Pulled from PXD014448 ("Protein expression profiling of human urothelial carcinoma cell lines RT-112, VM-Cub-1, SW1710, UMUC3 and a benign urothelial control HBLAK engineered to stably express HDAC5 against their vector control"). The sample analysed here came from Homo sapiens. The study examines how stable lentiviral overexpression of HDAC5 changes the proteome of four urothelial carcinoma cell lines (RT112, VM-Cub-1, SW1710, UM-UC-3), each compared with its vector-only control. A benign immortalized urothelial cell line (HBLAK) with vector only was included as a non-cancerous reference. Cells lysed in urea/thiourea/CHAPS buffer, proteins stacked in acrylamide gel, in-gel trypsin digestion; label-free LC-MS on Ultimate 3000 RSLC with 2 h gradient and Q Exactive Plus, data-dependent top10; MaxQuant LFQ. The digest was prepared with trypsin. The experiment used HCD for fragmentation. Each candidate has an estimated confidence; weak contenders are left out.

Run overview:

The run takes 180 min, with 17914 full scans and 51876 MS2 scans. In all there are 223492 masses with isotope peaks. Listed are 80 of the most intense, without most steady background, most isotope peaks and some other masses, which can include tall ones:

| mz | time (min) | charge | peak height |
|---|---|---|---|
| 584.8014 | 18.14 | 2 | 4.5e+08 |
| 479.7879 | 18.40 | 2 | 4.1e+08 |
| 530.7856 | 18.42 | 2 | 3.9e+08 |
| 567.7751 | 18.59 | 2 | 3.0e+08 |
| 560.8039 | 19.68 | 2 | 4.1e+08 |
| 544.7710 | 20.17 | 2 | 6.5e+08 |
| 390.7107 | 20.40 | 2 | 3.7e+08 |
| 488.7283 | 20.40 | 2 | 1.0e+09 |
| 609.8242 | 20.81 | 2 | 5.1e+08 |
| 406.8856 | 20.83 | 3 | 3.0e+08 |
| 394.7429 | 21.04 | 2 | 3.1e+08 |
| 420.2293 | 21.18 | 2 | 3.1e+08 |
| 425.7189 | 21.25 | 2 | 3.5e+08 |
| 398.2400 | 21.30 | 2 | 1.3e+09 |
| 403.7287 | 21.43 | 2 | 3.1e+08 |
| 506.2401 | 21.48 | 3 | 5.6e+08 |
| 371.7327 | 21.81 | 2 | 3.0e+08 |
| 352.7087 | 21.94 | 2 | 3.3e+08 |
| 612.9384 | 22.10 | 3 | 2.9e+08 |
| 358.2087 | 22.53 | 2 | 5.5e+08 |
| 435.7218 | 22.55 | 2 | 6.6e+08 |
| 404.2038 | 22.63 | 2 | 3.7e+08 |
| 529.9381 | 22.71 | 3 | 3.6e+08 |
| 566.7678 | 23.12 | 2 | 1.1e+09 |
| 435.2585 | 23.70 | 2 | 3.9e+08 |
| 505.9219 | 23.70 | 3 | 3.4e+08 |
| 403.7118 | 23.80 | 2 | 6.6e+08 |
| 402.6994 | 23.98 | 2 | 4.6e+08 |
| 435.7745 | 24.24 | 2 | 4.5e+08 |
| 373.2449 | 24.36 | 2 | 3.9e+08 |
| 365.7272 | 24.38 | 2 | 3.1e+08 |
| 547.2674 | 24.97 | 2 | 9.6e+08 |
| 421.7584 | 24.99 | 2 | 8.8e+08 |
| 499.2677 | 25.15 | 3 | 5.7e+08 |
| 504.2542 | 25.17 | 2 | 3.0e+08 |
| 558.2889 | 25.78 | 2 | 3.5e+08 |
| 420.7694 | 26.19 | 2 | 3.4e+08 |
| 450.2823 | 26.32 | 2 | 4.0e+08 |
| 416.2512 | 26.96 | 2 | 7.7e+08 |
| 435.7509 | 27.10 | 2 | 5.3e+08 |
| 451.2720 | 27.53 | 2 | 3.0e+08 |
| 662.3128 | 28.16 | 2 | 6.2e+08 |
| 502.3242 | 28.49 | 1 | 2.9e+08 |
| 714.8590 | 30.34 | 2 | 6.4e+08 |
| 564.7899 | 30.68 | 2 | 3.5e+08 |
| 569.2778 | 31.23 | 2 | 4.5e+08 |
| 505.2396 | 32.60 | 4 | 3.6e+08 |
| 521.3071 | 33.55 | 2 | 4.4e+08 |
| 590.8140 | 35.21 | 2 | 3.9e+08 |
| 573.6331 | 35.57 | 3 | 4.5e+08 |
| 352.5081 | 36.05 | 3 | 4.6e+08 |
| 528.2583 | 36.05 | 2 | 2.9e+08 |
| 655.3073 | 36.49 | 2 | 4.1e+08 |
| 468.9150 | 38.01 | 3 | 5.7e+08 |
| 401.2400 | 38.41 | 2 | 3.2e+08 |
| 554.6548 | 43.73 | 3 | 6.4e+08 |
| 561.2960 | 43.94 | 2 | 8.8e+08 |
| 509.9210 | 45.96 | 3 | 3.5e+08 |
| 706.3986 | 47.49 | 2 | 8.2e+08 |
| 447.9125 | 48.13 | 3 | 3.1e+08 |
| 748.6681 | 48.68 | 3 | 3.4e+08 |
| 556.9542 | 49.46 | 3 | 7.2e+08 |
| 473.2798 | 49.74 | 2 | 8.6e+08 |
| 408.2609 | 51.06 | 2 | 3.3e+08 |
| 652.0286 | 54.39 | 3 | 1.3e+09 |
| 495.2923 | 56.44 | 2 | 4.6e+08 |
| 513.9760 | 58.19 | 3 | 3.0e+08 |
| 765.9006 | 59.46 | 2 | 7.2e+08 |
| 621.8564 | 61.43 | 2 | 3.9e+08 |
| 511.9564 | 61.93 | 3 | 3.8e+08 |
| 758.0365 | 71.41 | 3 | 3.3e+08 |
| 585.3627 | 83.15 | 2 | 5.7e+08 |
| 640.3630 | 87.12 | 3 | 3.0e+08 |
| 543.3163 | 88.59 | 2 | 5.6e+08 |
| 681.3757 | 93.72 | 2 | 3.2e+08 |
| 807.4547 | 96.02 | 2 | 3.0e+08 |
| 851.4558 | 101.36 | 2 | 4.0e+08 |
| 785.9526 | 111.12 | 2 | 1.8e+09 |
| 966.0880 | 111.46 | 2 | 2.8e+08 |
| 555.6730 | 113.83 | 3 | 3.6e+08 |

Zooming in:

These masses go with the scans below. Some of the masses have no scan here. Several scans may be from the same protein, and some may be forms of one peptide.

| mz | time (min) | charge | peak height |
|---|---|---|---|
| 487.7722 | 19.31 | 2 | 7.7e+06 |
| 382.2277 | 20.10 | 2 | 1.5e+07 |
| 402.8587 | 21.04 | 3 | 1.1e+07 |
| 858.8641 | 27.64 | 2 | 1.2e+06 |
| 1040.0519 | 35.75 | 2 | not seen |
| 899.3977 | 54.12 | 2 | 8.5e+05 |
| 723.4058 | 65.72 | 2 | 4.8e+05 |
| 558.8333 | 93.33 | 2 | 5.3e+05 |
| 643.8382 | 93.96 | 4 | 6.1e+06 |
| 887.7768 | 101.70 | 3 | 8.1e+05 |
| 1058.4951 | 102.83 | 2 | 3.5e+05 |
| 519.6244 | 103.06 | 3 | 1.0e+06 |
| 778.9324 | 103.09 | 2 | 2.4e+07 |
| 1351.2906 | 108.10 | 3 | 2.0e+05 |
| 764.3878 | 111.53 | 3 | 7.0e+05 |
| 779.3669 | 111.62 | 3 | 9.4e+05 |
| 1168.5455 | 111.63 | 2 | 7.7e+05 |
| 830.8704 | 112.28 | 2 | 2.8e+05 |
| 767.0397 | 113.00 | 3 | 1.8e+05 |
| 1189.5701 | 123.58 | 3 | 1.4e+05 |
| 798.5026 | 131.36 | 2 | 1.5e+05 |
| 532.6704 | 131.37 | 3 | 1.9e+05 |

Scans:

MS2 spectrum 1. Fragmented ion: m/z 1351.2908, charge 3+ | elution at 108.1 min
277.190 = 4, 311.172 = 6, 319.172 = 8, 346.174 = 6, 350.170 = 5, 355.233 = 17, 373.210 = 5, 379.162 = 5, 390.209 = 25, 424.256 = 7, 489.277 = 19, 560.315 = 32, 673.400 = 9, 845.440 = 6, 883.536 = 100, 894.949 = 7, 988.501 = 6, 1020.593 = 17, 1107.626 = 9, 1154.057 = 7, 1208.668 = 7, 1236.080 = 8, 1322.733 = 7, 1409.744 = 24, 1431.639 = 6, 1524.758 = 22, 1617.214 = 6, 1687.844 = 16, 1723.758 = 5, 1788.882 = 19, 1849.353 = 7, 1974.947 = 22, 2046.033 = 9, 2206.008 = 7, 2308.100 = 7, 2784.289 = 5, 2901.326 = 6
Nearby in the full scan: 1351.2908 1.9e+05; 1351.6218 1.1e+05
Proposed sequence: LLQSYVDADADENFYTC(cam)AWTYDSNTSHPLLAVAGSR selected as M+1, probability 95%
Annotation: 883.536 y9+, 560.315 y6+, 390.209 y4+, 1409.744 y14+, 1524.758 y15+, 1974.947 y18+, 1788.882 y17+, 489.277 y5+, 355.233 b3+, 1020.593 y10+, 1687.844 y16+, 673.400 y7+, 1107.626 y11+, 2046.033 y19+, 319.172 y3+, 424.256 b4-H2O+, 1154.057 y21++, 2206.008 y20+, 1208.668 y12+, 1322.733 y13+, 894.949 y17++, 1723.758 y31++, 350.170 SYV internal, 379.162 QSY internal

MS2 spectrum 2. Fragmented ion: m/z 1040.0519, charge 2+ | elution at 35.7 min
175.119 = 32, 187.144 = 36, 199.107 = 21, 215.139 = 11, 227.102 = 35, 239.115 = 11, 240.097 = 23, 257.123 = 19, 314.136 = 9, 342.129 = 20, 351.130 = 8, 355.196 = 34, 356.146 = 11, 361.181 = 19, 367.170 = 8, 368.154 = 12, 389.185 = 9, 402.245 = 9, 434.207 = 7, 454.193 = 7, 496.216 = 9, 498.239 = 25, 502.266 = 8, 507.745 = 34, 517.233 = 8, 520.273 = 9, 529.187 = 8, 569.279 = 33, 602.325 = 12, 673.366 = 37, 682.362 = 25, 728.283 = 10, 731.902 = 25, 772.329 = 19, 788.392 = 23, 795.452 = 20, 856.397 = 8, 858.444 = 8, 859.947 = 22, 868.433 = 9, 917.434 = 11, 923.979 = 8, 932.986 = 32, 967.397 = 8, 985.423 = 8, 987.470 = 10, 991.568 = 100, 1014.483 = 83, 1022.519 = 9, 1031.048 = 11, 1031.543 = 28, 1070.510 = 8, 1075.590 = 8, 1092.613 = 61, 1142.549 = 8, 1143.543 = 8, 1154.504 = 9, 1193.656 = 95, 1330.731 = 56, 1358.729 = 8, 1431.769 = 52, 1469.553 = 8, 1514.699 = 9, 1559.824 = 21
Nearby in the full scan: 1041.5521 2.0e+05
Proposed sequence: TITGFQTHTTPVLLAHGER, probability 99%
Annotation: 991.568 y9+, 1193.656 y11+, 1092.613 y10+, 1330.731 y12+, 1431.769 y13+, 187.144 a2+, 355.196 b4-H2O+, 569.279 y5+, 175.119 y1+, 932.986 y17++, 1031.543 parent-NH3++, 498.239 y4+, 682.362 y6+, 199.107 TP internal, 1559.824 y14+, 795.452 y7+, 361.181 y3+, 1031.048 parent-H2O++, 239.115 TH internal, 215.139 b2+, 520.273 b5+, 868.433 b8-H2O+, 367.170 QTH internal, 923.979 y17-H2O++, 502.266 b5-H2O+, 1075.590 y10-NH3+

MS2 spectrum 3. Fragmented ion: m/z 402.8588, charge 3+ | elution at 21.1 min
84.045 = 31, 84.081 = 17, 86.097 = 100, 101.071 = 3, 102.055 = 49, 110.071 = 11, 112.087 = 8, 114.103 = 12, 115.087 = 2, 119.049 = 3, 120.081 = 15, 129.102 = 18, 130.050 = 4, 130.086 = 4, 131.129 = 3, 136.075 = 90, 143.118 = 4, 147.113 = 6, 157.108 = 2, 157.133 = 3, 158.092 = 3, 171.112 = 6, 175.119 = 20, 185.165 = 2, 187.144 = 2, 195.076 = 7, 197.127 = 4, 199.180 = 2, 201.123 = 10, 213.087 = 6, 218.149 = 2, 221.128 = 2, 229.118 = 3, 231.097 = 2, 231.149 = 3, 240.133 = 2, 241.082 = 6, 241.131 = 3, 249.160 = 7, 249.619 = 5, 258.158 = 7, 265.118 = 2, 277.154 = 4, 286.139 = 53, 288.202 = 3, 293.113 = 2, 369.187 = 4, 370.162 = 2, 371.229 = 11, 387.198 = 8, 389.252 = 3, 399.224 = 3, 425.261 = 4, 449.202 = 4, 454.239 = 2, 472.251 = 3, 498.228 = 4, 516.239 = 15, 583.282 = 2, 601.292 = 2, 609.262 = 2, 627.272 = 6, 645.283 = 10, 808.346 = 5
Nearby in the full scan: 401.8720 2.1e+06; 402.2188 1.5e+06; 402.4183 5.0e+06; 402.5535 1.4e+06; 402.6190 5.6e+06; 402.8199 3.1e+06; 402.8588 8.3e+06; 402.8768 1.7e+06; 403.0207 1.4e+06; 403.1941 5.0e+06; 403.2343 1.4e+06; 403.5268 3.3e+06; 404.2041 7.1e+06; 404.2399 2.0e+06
Proposed sequence: EKEEEEREK selected as M+1, probability 20%; EEEEKEKER selected as M+1, probability 5%
The evidence is split between these peptides.
Annotation (first sequence): 102.055 a1+, 84.045 immonium E-H2O, 129.102 y1-H2O+, 84.081 immonium K-NH3, 516.239 b4+, 645.283 b5+, 112.087 immonium R-NH3, 147.113 y1+, 627.272 b5-H2O+, 498.228 b4-H2O+, 130.086 y1-NH3+, 240.133 b2-H2O+, 370.162 b3-NH3+

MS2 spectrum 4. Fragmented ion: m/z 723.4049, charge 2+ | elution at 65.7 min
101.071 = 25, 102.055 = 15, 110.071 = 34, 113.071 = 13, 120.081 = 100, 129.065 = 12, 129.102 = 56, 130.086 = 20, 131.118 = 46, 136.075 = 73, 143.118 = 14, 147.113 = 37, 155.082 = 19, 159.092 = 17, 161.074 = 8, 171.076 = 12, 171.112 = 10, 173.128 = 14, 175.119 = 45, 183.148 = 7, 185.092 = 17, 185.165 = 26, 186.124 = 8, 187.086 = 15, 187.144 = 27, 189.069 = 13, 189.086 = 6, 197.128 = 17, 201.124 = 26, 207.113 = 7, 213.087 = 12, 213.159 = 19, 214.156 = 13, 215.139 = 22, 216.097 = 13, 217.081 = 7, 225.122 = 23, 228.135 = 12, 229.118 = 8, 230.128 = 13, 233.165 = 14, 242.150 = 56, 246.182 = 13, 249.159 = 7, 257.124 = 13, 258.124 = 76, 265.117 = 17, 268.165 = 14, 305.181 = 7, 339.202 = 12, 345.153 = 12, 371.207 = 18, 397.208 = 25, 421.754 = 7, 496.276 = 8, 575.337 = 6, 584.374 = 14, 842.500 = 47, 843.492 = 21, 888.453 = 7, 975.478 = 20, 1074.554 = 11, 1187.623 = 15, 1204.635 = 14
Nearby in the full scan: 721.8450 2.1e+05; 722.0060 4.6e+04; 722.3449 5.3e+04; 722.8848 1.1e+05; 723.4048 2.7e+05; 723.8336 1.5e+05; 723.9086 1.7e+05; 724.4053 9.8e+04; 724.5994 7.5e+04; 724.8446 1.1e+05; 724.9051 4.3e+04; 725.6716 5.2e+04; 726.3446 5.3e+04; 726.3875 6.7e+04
Proposed sequence: LQQSFPGIEVTVK, probability 90%
Annotation: 120.081 immonium F, 242.150 b2+, 129.102 y1-H2O+, 842.500 y8+, 147.113 y1+, 397.208 PGIE internal, 101.071 immonium Q, 225.122 b2-NH3+, 130.086 y1-NH3+, 102.055 immonium E, 1187.623 y11-NH3+, 1204.635 y11+, 268.165 PGI internal, 246.182 y2+, 214.156 a2+, 496.276 PGIEV internal, 421.754 y8++, 575.337 y5+

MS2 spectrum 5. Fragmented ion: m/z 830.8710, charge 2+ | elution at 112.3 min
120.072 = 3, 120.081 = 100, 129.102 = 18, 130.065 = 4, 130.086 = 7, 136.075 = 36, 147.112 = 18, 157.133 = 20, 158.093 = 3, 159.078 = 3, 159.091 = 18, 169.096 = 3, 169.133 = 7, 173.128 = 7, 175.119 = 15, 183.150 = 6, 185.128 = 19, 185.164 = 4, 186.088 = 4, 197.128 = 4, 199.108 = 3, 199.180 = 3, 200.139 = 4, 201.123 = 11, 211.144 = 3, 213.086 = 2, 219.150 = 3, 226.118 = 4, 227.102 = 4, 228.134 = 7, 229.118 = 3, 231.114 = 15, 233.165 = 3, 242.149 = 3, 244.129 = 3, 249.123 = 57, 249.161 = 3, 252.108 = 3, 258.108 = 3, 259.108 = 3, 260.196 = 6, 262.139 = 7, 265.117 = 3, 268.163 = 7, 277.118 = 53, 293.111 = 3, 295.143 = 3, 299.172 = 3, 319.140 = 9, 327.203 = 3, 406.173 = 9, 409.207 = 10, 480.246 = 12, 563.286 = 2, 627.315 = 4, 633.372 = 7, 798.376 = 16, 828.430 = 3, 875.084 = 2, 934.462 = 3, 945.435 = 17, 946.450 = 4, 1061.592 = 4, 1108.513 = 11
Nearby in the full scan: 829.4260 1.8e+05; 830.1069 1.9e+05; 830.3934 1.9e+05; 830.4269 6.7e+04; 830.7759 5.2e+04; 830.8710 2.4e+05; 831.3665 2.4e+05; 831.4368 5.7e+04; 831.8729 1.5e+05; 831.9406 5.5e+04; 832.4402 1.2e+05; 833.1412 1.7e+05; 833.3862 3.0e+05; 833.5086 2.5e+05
Proposed sequence: EFFEYFGNFAFDK, probability 99%
Annotation: 120.081 immonium F, 249.123 a2+, 277.118 b2+, 136.075 immonium Y, 129.102 y1-H2O+, 147.112 y1+, 945.435 y8+, 798.376 y7+, 480.246 y4+, 1108.513 y9+, 409.207 y3+, 319.140 FGN internal, 406.173 b3-H2O+, 262.139 y2+, 130.086 y1-NH3+, 627.315 y5+, 244.129 y2-H2O+, 259.108 b2-H2O+, 265.117 EY-CO internal, 295.143 FF internal, 293.111 EY internal

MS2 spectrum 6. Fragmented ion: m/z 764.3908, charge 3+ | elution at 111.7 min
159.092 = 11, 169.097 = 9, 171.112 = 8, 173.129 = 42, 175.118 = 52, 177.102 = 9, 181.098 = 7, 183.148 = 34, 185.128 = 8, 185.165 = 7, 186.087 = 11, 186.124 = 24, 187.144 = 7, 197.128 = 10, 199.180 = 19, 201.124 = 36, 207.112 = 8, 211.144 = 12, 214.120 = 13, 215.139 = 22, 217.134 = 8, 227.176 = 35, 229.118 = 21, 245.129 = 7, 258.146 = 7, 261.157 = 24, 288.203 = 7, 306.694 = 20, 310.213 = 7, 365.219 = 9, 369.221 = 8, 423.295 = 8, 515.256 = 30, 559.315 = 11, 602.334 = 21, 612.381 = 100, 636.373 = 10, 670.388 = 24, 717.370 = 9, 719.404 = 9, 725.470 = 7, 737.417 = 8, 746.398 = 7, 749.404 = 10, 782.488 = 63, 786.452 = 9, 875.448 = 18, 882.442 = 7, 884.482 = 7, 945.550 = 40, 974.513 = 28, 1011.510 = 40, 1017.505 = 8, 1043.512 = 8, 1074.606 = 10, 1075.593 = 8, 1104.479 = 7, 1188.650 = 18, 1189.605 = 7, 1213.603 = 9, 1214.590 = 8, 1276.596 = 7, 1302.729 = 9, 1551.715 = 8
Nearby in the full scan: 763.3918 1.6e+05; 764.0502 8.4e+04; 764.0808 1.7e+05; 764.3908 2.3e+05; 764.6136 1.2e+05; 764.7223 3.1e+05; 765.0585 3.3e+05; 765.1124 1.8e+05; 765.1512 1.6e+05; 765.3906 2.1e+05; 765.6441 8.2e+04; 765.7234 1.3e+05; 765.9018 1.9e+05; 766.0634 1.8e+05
Proposed sequence: NVC(cam)QTC(cam)LLDLEYGLPIQVR, probability 99%
Annotation: 612.381 y5+, 782.488 y7+, 175.118 y1+, 945.550 y8+, 186.124 a2+, 306.694 y5++, 214.120 b2+, 1074.606 y9+, 1104.479 b9+, 725.470 y6+

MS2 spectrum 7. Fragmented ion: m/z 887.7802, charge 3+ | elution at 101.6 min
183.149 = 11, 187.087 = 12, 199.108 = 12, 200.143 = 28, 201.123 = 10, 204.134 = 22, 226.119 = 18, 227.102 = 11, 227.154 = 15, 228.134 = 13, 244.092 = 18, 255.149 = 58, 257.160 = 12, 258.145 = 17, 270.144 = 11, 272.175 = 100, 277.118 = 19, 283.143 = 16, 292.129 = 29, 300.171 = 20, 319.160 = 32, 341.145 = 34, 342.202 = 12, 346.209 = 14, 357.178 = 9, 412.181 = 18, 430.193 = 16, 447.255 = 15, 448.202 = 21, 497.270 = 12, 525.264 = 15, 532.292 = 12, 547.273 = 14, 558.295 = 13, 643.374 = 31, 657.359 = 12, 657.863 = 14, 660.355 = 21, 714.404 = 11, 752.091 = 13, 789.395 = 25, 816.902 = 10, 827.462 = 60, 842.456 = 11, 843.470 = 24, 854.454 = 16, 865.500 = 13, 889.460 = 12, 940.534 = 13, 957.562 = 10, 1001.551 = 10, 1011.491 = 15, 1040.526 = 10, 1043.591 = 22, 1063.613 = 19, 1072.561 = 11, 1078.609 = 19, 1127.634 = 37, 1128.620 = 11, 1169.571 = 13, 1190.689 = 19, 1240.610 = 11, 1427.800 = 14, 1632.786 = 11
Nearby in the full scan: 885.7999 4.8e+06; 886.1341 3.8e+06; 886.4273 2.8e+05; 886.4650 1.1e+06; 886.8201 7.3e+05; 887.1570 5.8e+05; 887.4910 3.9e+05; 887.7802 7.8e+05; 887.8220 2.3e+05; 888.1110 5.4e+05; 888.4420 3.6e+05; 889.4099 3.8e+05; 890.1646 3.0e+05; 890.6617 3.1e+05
Proposed sequence: SGFEPASLKEEVGEEAIVELVEN(deam)GK, probability 90%
Annotation: 319.160 y3+, 292.129 b3+, 789.395 y7+, 204.134 y2+, 660.355 y6+, 448.202 y4+, 430.193 y4-H2O+, 547.273 y5+, 1072.561 y20++, 1001.551 y9+

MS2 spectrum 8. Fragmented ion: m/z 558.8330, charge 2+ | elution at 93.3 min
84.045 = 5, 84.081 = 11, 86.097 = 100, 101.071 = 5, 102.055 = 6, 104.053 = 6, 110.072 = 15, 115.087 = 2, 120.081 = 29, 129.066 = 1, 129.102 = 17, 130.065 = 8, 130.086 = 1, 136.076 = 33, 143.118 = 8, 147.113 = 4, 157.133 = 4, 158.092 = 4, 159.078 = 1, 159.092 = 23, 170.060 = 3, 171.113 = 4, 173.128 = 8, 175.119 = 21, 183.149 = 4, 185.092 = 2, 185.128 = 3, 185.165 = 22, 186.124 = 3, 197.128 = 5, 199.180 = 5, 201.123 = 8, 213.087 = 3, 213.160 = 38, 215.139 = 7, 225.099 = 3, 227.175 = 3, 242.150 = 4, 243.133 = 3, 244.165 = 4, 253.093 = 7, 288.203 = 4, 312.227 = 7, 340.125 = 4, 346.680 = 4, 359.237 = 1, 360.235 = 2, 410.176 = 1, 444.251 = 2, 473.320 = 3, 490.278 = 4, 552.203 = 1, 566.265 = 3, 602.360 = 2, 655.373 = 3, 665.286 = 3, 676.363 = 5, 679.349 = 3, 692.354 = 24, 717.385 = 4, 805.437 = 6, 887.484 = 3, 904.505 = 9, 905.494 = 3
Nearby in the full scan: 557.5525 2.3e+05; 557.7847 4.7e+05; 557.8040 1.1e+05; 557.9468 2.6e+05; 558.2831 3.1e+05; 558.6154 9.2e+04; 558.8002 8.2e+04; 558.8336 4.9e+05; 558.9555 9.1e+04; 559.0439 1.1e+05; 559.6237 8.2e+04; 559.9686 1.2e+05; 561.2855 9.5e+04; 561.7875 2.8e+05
Proposed sequence: VLVIPIC(cam)FR, probability 99%
Annotation: 86.097 immonium L/I, 213.160 b2+, 120.081 immonium F, 692.354 y5+, 185.165 a2+, 175.119 y1+, 904.505 y7+, 312.227 b3+, 805.437 y6+, 346.680 y5++, 158.092 y1-NH3+, 887.484 y7-NH3+

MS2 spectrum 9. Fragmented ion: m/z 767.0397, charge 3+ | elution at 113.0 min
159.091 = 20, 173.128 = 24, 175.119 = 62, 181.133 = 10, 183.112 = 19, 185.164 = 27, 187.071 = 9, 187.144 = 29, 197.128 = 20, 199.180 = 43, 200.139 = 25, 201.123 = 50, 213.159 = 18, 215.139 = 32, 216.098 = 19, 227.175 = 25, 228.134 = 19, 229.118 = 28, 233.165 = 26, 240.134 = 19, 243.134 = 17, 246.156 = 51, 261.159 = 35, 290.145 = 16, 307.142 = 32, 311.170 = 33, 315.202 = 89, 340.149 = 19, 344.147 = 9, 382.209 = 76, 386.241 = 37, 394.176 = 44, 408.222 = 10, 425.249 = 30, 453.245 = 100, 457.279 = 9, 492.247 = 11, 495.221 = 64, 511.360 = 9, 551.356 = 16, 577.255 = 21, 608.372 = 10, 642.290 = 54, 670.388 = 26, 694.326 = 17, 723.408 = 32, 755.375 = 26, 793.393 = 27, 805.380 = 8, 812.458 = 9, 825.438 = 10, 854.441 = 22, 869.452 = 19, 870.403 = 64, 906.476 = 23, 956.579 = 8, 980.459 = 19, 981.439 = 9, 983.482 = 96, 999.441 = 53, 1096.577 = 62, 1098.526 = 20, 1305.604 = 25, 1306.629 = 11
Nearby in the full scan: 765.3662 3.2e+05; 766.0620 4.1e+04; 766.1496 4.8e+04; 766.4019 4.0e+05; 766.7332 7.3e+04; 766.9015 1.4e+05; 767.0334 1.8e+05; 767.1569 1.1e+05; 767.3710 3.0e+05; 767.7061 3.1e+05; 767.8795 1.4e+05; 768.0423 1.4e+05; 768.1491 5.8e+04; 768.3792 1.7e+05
Proposed sequence: (cam)-LALMLNDMELVEDIFTSC(cam)K, probability 15%; LALM(cam)LNDMELVEDIFTSC(cam)K, probability 10%; LALMLNDM(cam)ELVEDIFTSC(cam)K, probability 5%
The fragments leave the site open.
Annotation (first sequence): 495.221 y4+, 870.403 y7+, 642.290 y5+, 999.441 y8+, 394.176 y3+, 307.142 y2+, 755.375 y6+, 1098.526 y9+, 981.439 y8-H2O+

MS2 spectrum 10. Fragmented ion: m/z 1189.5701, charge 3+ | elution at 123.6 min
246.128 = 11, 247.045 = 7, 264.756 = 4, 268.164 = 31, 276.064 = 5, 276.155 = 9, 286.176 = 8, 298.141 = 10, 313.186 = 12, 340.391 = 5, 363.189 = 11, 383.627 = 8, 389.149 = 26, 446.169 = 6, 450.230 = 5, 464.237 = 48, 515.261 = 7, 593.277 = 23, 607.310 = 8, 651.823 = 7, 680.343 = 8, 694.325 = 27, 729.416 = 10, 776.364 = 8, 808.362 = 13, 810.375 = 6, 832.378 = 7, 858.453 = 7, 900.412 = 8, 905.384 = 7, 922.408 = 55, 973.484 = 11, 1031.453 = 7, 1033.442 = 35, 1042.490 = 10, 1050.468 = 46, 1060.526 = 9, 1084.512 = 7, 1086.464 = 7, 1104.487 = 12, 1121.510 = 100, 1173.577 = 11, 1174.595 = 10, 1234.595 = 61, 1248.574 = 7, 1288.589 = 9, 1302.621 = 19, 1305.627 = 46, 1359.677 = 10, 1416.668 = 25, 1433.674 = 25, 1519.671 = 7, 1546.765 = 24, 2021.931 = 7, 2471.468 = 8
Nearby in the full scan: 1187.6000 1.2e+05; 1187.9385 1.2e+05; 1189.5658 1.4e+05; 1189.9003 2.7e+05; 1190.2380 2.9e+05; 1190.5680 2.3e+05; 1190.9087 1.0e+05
Proposed sequence: ITAVDKTEDSLEGC(cam)LDC(cam)LLQALAQNNTETSEK, probability 99%
Annotation: 1121.510 y10+, 1234.595 y11+, 922.408 y8+, 464.237 y4+, 1050.468 y9+, 1305.627 y12+, 1033.442 y9-NH3+, 268.164 b3-H2O+, 694.325 y6+, 389.149 C(cam)LD internal, 1433.674 y13+, 1416.668 y13-NH3+, 1546.765 y14+, 593.277 y5+, 1302.621 b12+, 808.362 y7+, 313.186 LQA internal, 1104.487 y10-NH3+, 1173.577 b11+, 363.189 y3+, 973.484 b9+, 1042.490 b10-H2O+, 1359.677 b13+, 729.416 b7+, 276.155 y2+, 1288.589 y12-NH3+, 1060.526 b10+, 286.176 b3+, 680.343 b13++, 858.453 b8+, 1519.671 b14+, 905.384 y8-NH3+, 651.823 b12++, 515.261 C(cam)LLQ internal, 446.169 GC(cam)LD internal, 276.064 DC(cam) internal

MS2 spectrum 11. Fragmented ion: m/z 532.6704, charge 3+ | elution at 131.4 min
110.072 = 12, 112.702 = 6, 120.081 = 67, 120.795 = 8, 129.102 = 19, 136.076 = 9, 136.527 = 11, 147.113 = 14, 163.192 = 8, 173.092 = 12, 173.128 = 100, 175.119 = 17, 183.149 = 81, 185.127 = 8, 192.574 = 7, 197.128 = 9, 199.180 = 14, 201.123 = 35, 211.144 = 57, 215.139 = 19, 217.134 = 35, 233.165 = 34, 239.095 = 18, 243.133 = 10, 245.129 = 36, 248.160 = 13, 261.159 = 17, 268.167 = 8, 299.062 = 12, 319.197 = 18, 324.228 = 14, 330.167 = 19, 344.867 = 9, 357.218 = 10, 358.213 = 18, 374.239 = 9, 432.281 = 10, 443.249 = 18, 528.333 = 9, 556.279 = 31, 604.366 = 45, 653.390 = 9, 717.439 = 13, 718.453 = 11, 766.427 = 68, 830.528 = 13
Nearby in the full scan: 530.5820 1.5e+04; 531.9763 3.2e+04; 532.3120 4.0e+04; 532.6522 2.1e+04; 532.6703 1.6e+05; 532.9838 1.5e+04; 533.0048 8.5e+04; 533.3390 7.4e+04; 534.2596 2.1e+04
Proposed sequence: SLELLPIILTALATK, probability 99%
Annotation: 173.128 a2+, 604.366 y6+, 201.123 b2+, 330.167 b3+, 129.102 y1-H2O+, 319.197 y3+, 443.249 b4+, 324.228 LLP internal, 147.113 y1+, 248.160 y2+, 830.528 y8+, 432.281 y4+, 653.390 b6+

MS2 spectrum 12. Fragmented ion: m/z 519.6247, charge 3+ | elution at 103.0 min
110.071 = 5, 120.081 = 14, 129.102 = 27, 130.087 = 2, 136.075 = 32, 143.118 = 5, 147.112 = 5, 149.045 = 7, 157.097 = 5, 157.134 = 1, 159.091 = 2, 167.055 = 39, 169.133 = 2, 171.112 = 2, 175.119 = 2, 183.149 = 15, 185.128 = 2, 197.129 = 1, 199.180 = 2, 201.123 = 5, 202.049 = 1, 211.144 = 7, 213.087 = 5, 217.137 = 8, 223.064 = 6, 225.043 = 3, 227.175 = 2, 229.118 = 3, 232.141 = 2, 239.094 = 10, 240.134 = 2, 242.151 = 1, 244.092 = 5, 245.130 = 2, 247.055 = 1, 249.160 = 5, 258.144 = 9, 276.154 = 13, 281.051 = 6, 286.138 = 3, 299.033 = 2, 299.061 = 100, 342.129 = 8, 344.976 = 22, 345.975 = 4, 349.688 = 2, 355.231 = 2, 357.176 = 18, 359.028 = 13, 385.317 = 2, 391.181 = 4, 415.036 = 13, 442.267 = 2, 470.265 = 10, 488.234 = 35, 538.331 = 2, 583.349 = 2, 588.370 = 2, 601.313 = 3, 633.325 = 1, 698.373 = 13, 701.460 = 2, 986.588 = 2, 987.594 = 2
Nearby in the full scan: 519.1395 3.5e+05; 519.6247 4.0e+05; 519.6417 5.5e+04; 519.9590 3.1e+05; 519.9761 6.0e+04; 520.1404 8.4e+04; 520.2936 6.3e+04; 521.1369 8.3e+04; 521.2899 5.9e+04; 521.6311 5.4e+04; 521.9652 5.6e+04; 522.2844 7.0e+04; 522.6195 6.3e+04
Proposed sequence: LDQLIYIPLPDEK, probability 99%
Annotation: 488.234 y4+, 136.075 immonium Y, 129.102 y1-H2O+, 357.176 b3+, 698.373 y6+, 276.154 y2+, 470.265 b4+, 258.144 y2-H2O+, 342.129 PDE internal, 147.112 y1+, 201.123 a2+, 391.181 y3+, 601.313 y5+, 229.118 b2+, 130.087 y1-NH3+, 583.349 b5+, 349.688 y6++, 442.267 a4+, 355.231 QLI internal

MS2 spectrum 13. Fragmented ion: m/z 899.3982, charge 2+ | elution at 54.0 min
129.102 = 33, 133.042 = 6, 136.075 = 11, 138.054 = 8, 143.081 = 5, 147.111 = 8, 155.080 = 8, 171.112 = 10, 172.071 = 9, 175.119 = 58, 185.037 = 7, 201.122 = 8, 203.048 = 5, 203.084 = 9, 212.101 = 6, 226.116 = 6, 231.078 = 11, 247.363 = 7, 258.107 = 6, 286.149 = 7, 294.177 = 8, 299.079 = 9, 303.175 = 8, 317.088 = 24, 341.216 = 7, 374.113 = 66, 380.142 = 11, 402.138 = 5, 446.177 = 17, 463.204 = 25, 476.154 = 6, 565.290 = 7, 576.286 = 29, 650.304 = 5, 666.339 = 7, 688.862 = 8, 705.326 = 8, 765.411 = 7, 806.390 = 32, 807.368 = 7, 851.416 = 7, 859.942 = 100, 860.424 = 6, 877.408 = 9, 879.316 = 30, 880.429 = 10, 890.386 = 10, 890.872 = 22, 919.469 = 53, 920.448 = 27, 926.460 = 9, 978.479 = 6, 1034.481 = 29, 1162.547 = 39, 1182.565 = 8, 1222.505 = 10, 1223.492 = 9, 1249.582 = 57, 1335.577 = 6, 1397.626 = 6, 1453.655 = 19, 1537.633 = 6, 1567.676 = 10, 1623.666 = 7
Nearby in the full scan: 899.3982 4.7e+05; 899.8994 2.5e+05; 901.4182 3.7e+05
Proposed sequence: M(ox)T(-h2o)NGFSGADLTEIC(cam)QR, probability 90%
Annotation: 175.119 y1+, 1249.582 y11+, 919.469 y7+, 1162.547 y10+, 806.390 y6+, 879.316 b9+, 576.286 y4+, 1034.481 y8+, 463.204 y3+, 890.872 parent-NH3++, 1453.655 y13+, 446.177 y3-NH3+, 231.078 b2+, 1222.505 b12+, 890.386 parent-H2O++, 1567.676 y14+, 172.071 NG internal, 203.084 a2+, 705.326 y5+, 303.175 y2+, 286.149 y2-NH3+, 1623.666 b15+, 133.042 immonium C(cam), 1335.577 b13+, 402.138 b4+

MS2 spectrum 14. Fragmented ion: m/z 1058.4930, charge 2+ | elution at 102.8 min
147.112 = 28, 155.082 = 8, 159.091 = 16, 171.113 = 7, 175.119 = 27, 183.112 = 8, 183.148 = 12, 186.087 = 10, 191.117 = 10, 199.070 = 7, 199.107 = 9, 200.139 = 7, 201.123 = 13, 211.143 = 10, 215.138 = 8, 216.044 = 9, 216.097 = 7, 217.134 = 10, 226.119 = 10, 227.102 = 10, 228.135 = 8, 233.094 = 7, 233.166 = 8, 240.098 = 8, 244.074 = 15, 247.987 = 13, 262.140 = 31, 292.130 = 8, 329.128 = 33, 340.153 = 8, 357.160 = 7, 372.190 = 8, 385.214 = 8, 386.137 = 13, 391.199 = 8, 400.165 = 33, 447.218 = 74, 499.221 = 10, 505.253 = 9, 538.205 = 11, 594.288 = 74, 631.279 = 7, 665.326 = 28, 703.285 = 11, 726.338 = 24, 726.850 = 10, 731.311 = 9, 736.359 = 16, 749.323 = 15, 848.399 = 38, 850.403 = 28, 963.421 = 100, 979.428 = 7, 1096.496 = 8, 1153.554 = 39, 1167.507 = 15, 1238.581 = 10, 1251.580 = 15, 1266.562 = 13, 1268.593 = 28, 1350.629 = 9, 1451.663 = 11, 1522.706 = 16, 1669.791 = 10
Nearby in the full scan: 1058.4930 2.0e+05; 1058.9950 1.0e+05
Proposed sequence: M(ox)NLASSFVN(-nh3)GFVNAAFGQDK, probability 40%
Annotation: 963.421 b9+, 447.218 y4+, 594.288 y5+, 1153.554 y11+, 848.399 b8-H2O+, 262.140 y2+, 850.403 y8+, 665.326 y6+, 147.112 y1+, 736.359 y7+, 1522.706 b15+, 749.323 b7-H2O+, 244.074 b2-H2O+, 1167.507 b11+, 1266.562 b12+, 1451.663 b14+, 186.087 NA internal, 1238.581 a12+, 1669.791 b16+, 228.135 NL internal, 372.190 y3-H2O+, 200.139 NL-CO internal, 357.160 b3-H2O+

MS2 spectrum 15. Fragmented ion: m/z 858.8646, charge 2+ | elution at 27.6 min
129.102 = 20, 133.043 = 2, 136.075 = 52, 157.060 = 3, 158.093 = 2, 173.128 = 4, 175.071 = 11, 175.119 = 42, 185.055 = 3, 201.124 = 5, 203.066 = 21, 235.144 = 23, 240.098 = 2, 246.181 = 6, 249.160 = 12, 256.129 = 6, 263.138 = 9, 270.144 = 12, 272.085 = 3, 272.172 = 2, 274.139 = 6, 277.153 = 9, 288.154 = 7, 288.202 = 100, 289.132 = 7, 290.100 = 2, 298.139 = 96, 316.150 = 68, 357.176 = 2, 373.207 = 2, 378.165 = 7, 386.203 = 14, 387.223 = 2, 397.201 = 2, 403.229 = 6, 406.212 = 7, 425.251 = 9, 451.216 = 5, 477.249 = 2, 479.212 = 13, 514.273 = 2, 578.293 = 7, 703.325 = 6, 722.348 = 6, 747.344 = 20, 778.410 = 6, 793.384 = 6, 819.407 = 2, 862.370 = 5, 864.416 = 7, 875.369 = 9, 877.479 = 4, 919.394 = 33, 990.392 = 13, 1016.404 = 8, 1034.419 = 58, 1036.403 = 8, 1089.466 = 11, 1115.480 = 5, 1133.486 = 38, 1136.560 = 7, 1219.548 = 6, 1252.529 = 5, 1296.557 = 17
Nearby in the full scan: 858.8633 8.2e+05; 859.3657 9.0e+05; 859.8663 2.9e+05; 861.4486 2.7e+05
Proposed sequence: KGGSYTQAASSDSAQGSD, probability 50%
Annotation: 136.075 immonium Y, 203.066 y2-H2O+, 864.416 b9+, 722.348 b7+, 793.384 b8+

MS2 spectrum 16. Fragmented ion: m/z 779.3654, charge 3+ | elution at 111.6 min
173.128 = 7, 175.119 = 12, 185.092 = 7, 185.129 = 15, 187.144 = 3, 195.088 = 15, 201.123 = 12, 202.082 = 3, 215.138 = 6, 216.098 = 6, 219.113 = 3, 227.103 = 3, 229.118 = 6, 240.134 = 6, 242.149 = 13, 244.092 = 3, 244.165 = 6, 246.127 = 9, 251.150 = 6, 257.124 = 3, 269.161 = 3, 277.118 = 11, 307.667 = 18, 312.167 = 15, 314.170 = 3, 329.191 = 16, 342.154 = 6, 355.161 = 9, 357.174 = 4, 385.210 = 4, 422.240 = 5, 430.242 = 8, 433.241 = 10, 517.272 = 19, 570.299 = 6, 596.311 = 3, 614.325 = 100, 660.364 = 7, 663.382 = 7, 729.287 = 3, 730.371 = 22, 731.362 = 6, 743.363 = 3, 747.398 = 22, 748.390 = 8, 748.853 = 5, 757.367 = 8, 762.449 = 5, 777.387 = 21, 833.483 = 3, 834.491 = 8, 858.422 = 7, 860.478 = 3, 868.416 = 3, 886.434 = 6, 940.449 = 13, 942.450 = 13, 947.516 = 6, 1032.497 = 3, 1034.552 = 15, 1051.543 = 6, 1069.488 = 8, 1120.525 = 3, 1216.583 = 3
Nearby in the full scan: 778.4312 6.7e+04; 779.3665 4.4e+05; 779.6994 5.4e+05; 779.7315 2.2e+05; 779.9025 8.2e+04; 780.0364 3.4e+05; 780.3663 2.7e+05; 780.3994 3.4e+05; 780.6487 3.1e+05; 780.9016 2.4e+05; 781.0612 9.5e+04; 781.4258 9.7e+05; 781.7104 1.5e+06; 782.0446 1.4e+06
Proposed sequence: (pyro)-QKDFLDGVYAFEYYPSTPGR, probability 99%
Annotation: 614.325 y6+, 777.387 y7+, 517.272 y5+, 307.667 y6++, 329.191 y3+, 312.167 y3-NH3+, 940.449 y8+, 175.119 y1+, 201.123 LD-CO internal, 277.118 FE internal, 355.161 b3+, 1069.488 y9+, 430.242 y4+, 185.092 PS internal, 240.134 b2+, 886.434 b8+, 229.118 LD internal, 385.210 LDGV internal, 219.113 AF internal, 596.311 y6-H2O+, 868.416 b8-H2O+, 1120.525 b10+

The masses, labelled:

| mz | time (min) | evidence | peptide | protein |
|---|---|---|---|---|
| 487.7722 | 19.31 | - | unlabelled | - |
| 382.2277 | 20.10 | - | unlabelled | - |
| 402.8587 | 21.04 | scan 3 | EKEEEEREK selected as M+1 (only a guess) | - |
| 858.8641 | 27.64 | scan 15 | KGGSYTQAASSDSAQGSD (only a guess) | HLA-A, if the peptide is right |
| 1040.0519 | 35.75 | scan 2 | TITGFQTHTTPVLLAHGER | PSMD2 |
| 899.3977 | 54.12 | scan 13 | M(ox)T(-h2o)NGFSGADLTEIC(cam)QR | VCP |
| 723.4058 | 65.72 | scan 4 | LQQSFPGIEVTVK | RNASEH2A |
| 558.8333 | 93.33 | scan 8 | VLVIPIC(cam)FR | LRCH1 |
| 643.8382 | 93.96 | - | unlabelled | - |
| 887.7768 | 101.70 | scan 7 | SGFEPASLKEEVGEEAIVELVEN(deam)GK | MYH9 |
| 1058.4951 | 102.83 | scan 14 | M(ox)NLASSFVN(-nh3)GFVNAAFGQDK (only a guess) | PSMD2, if the peptide is right |
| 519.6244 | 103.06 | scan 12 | LDQLIYIPLPDEK | VCP |
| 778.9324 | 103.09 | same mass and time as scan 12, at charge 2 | LDQLIYIPLPDEK | VCP |
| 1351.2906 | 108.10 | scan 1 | LLQSYVDADADENFYTC(cam)AWTYDSNTSHPLLAVAGSR selected as M+1 | EED |
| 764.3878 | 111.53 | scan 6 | NVC(cam)QTC(cam)LLDLEYGLPIQVR | RBM22 |
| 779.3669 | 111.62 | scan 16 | (pyro)-QKDFLDGVYAFEYYPSTPGR | FLNB |
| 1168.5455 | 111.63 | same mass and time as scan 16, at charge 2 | (pyro)-QKDFLDGVYAFEYYPSTPGR | FLNB |
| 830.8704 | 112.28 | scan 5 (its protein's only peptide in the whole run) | EFFEYFGNFAFDK | MTPAP (or a close relative) (rests on one peptide) |
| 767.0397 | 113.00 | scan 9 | (cam)-LALMLNDMELVEDIFTSC(cam)K (only a guess) | PSMD2, if the peptide is right |
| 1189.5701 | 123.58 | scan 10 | ITAVDKTEDSLEGC(cam)LDC(cam)LLQALAQNNTETSEK | RAP1GDS1 |
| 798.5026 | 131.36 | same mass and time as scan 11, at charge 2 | SLELLPIILTALATK | FANCI |
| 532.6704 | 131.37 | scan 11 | SLELLPIILTALATK | FANCI |

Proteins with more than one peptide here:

- Scans 12 and 13: 2 peptides of Transitional endoplasmic reticulum ATPase (VCP, P55072). These scans cover residues 639-651 and 678-693 of its 806 residues.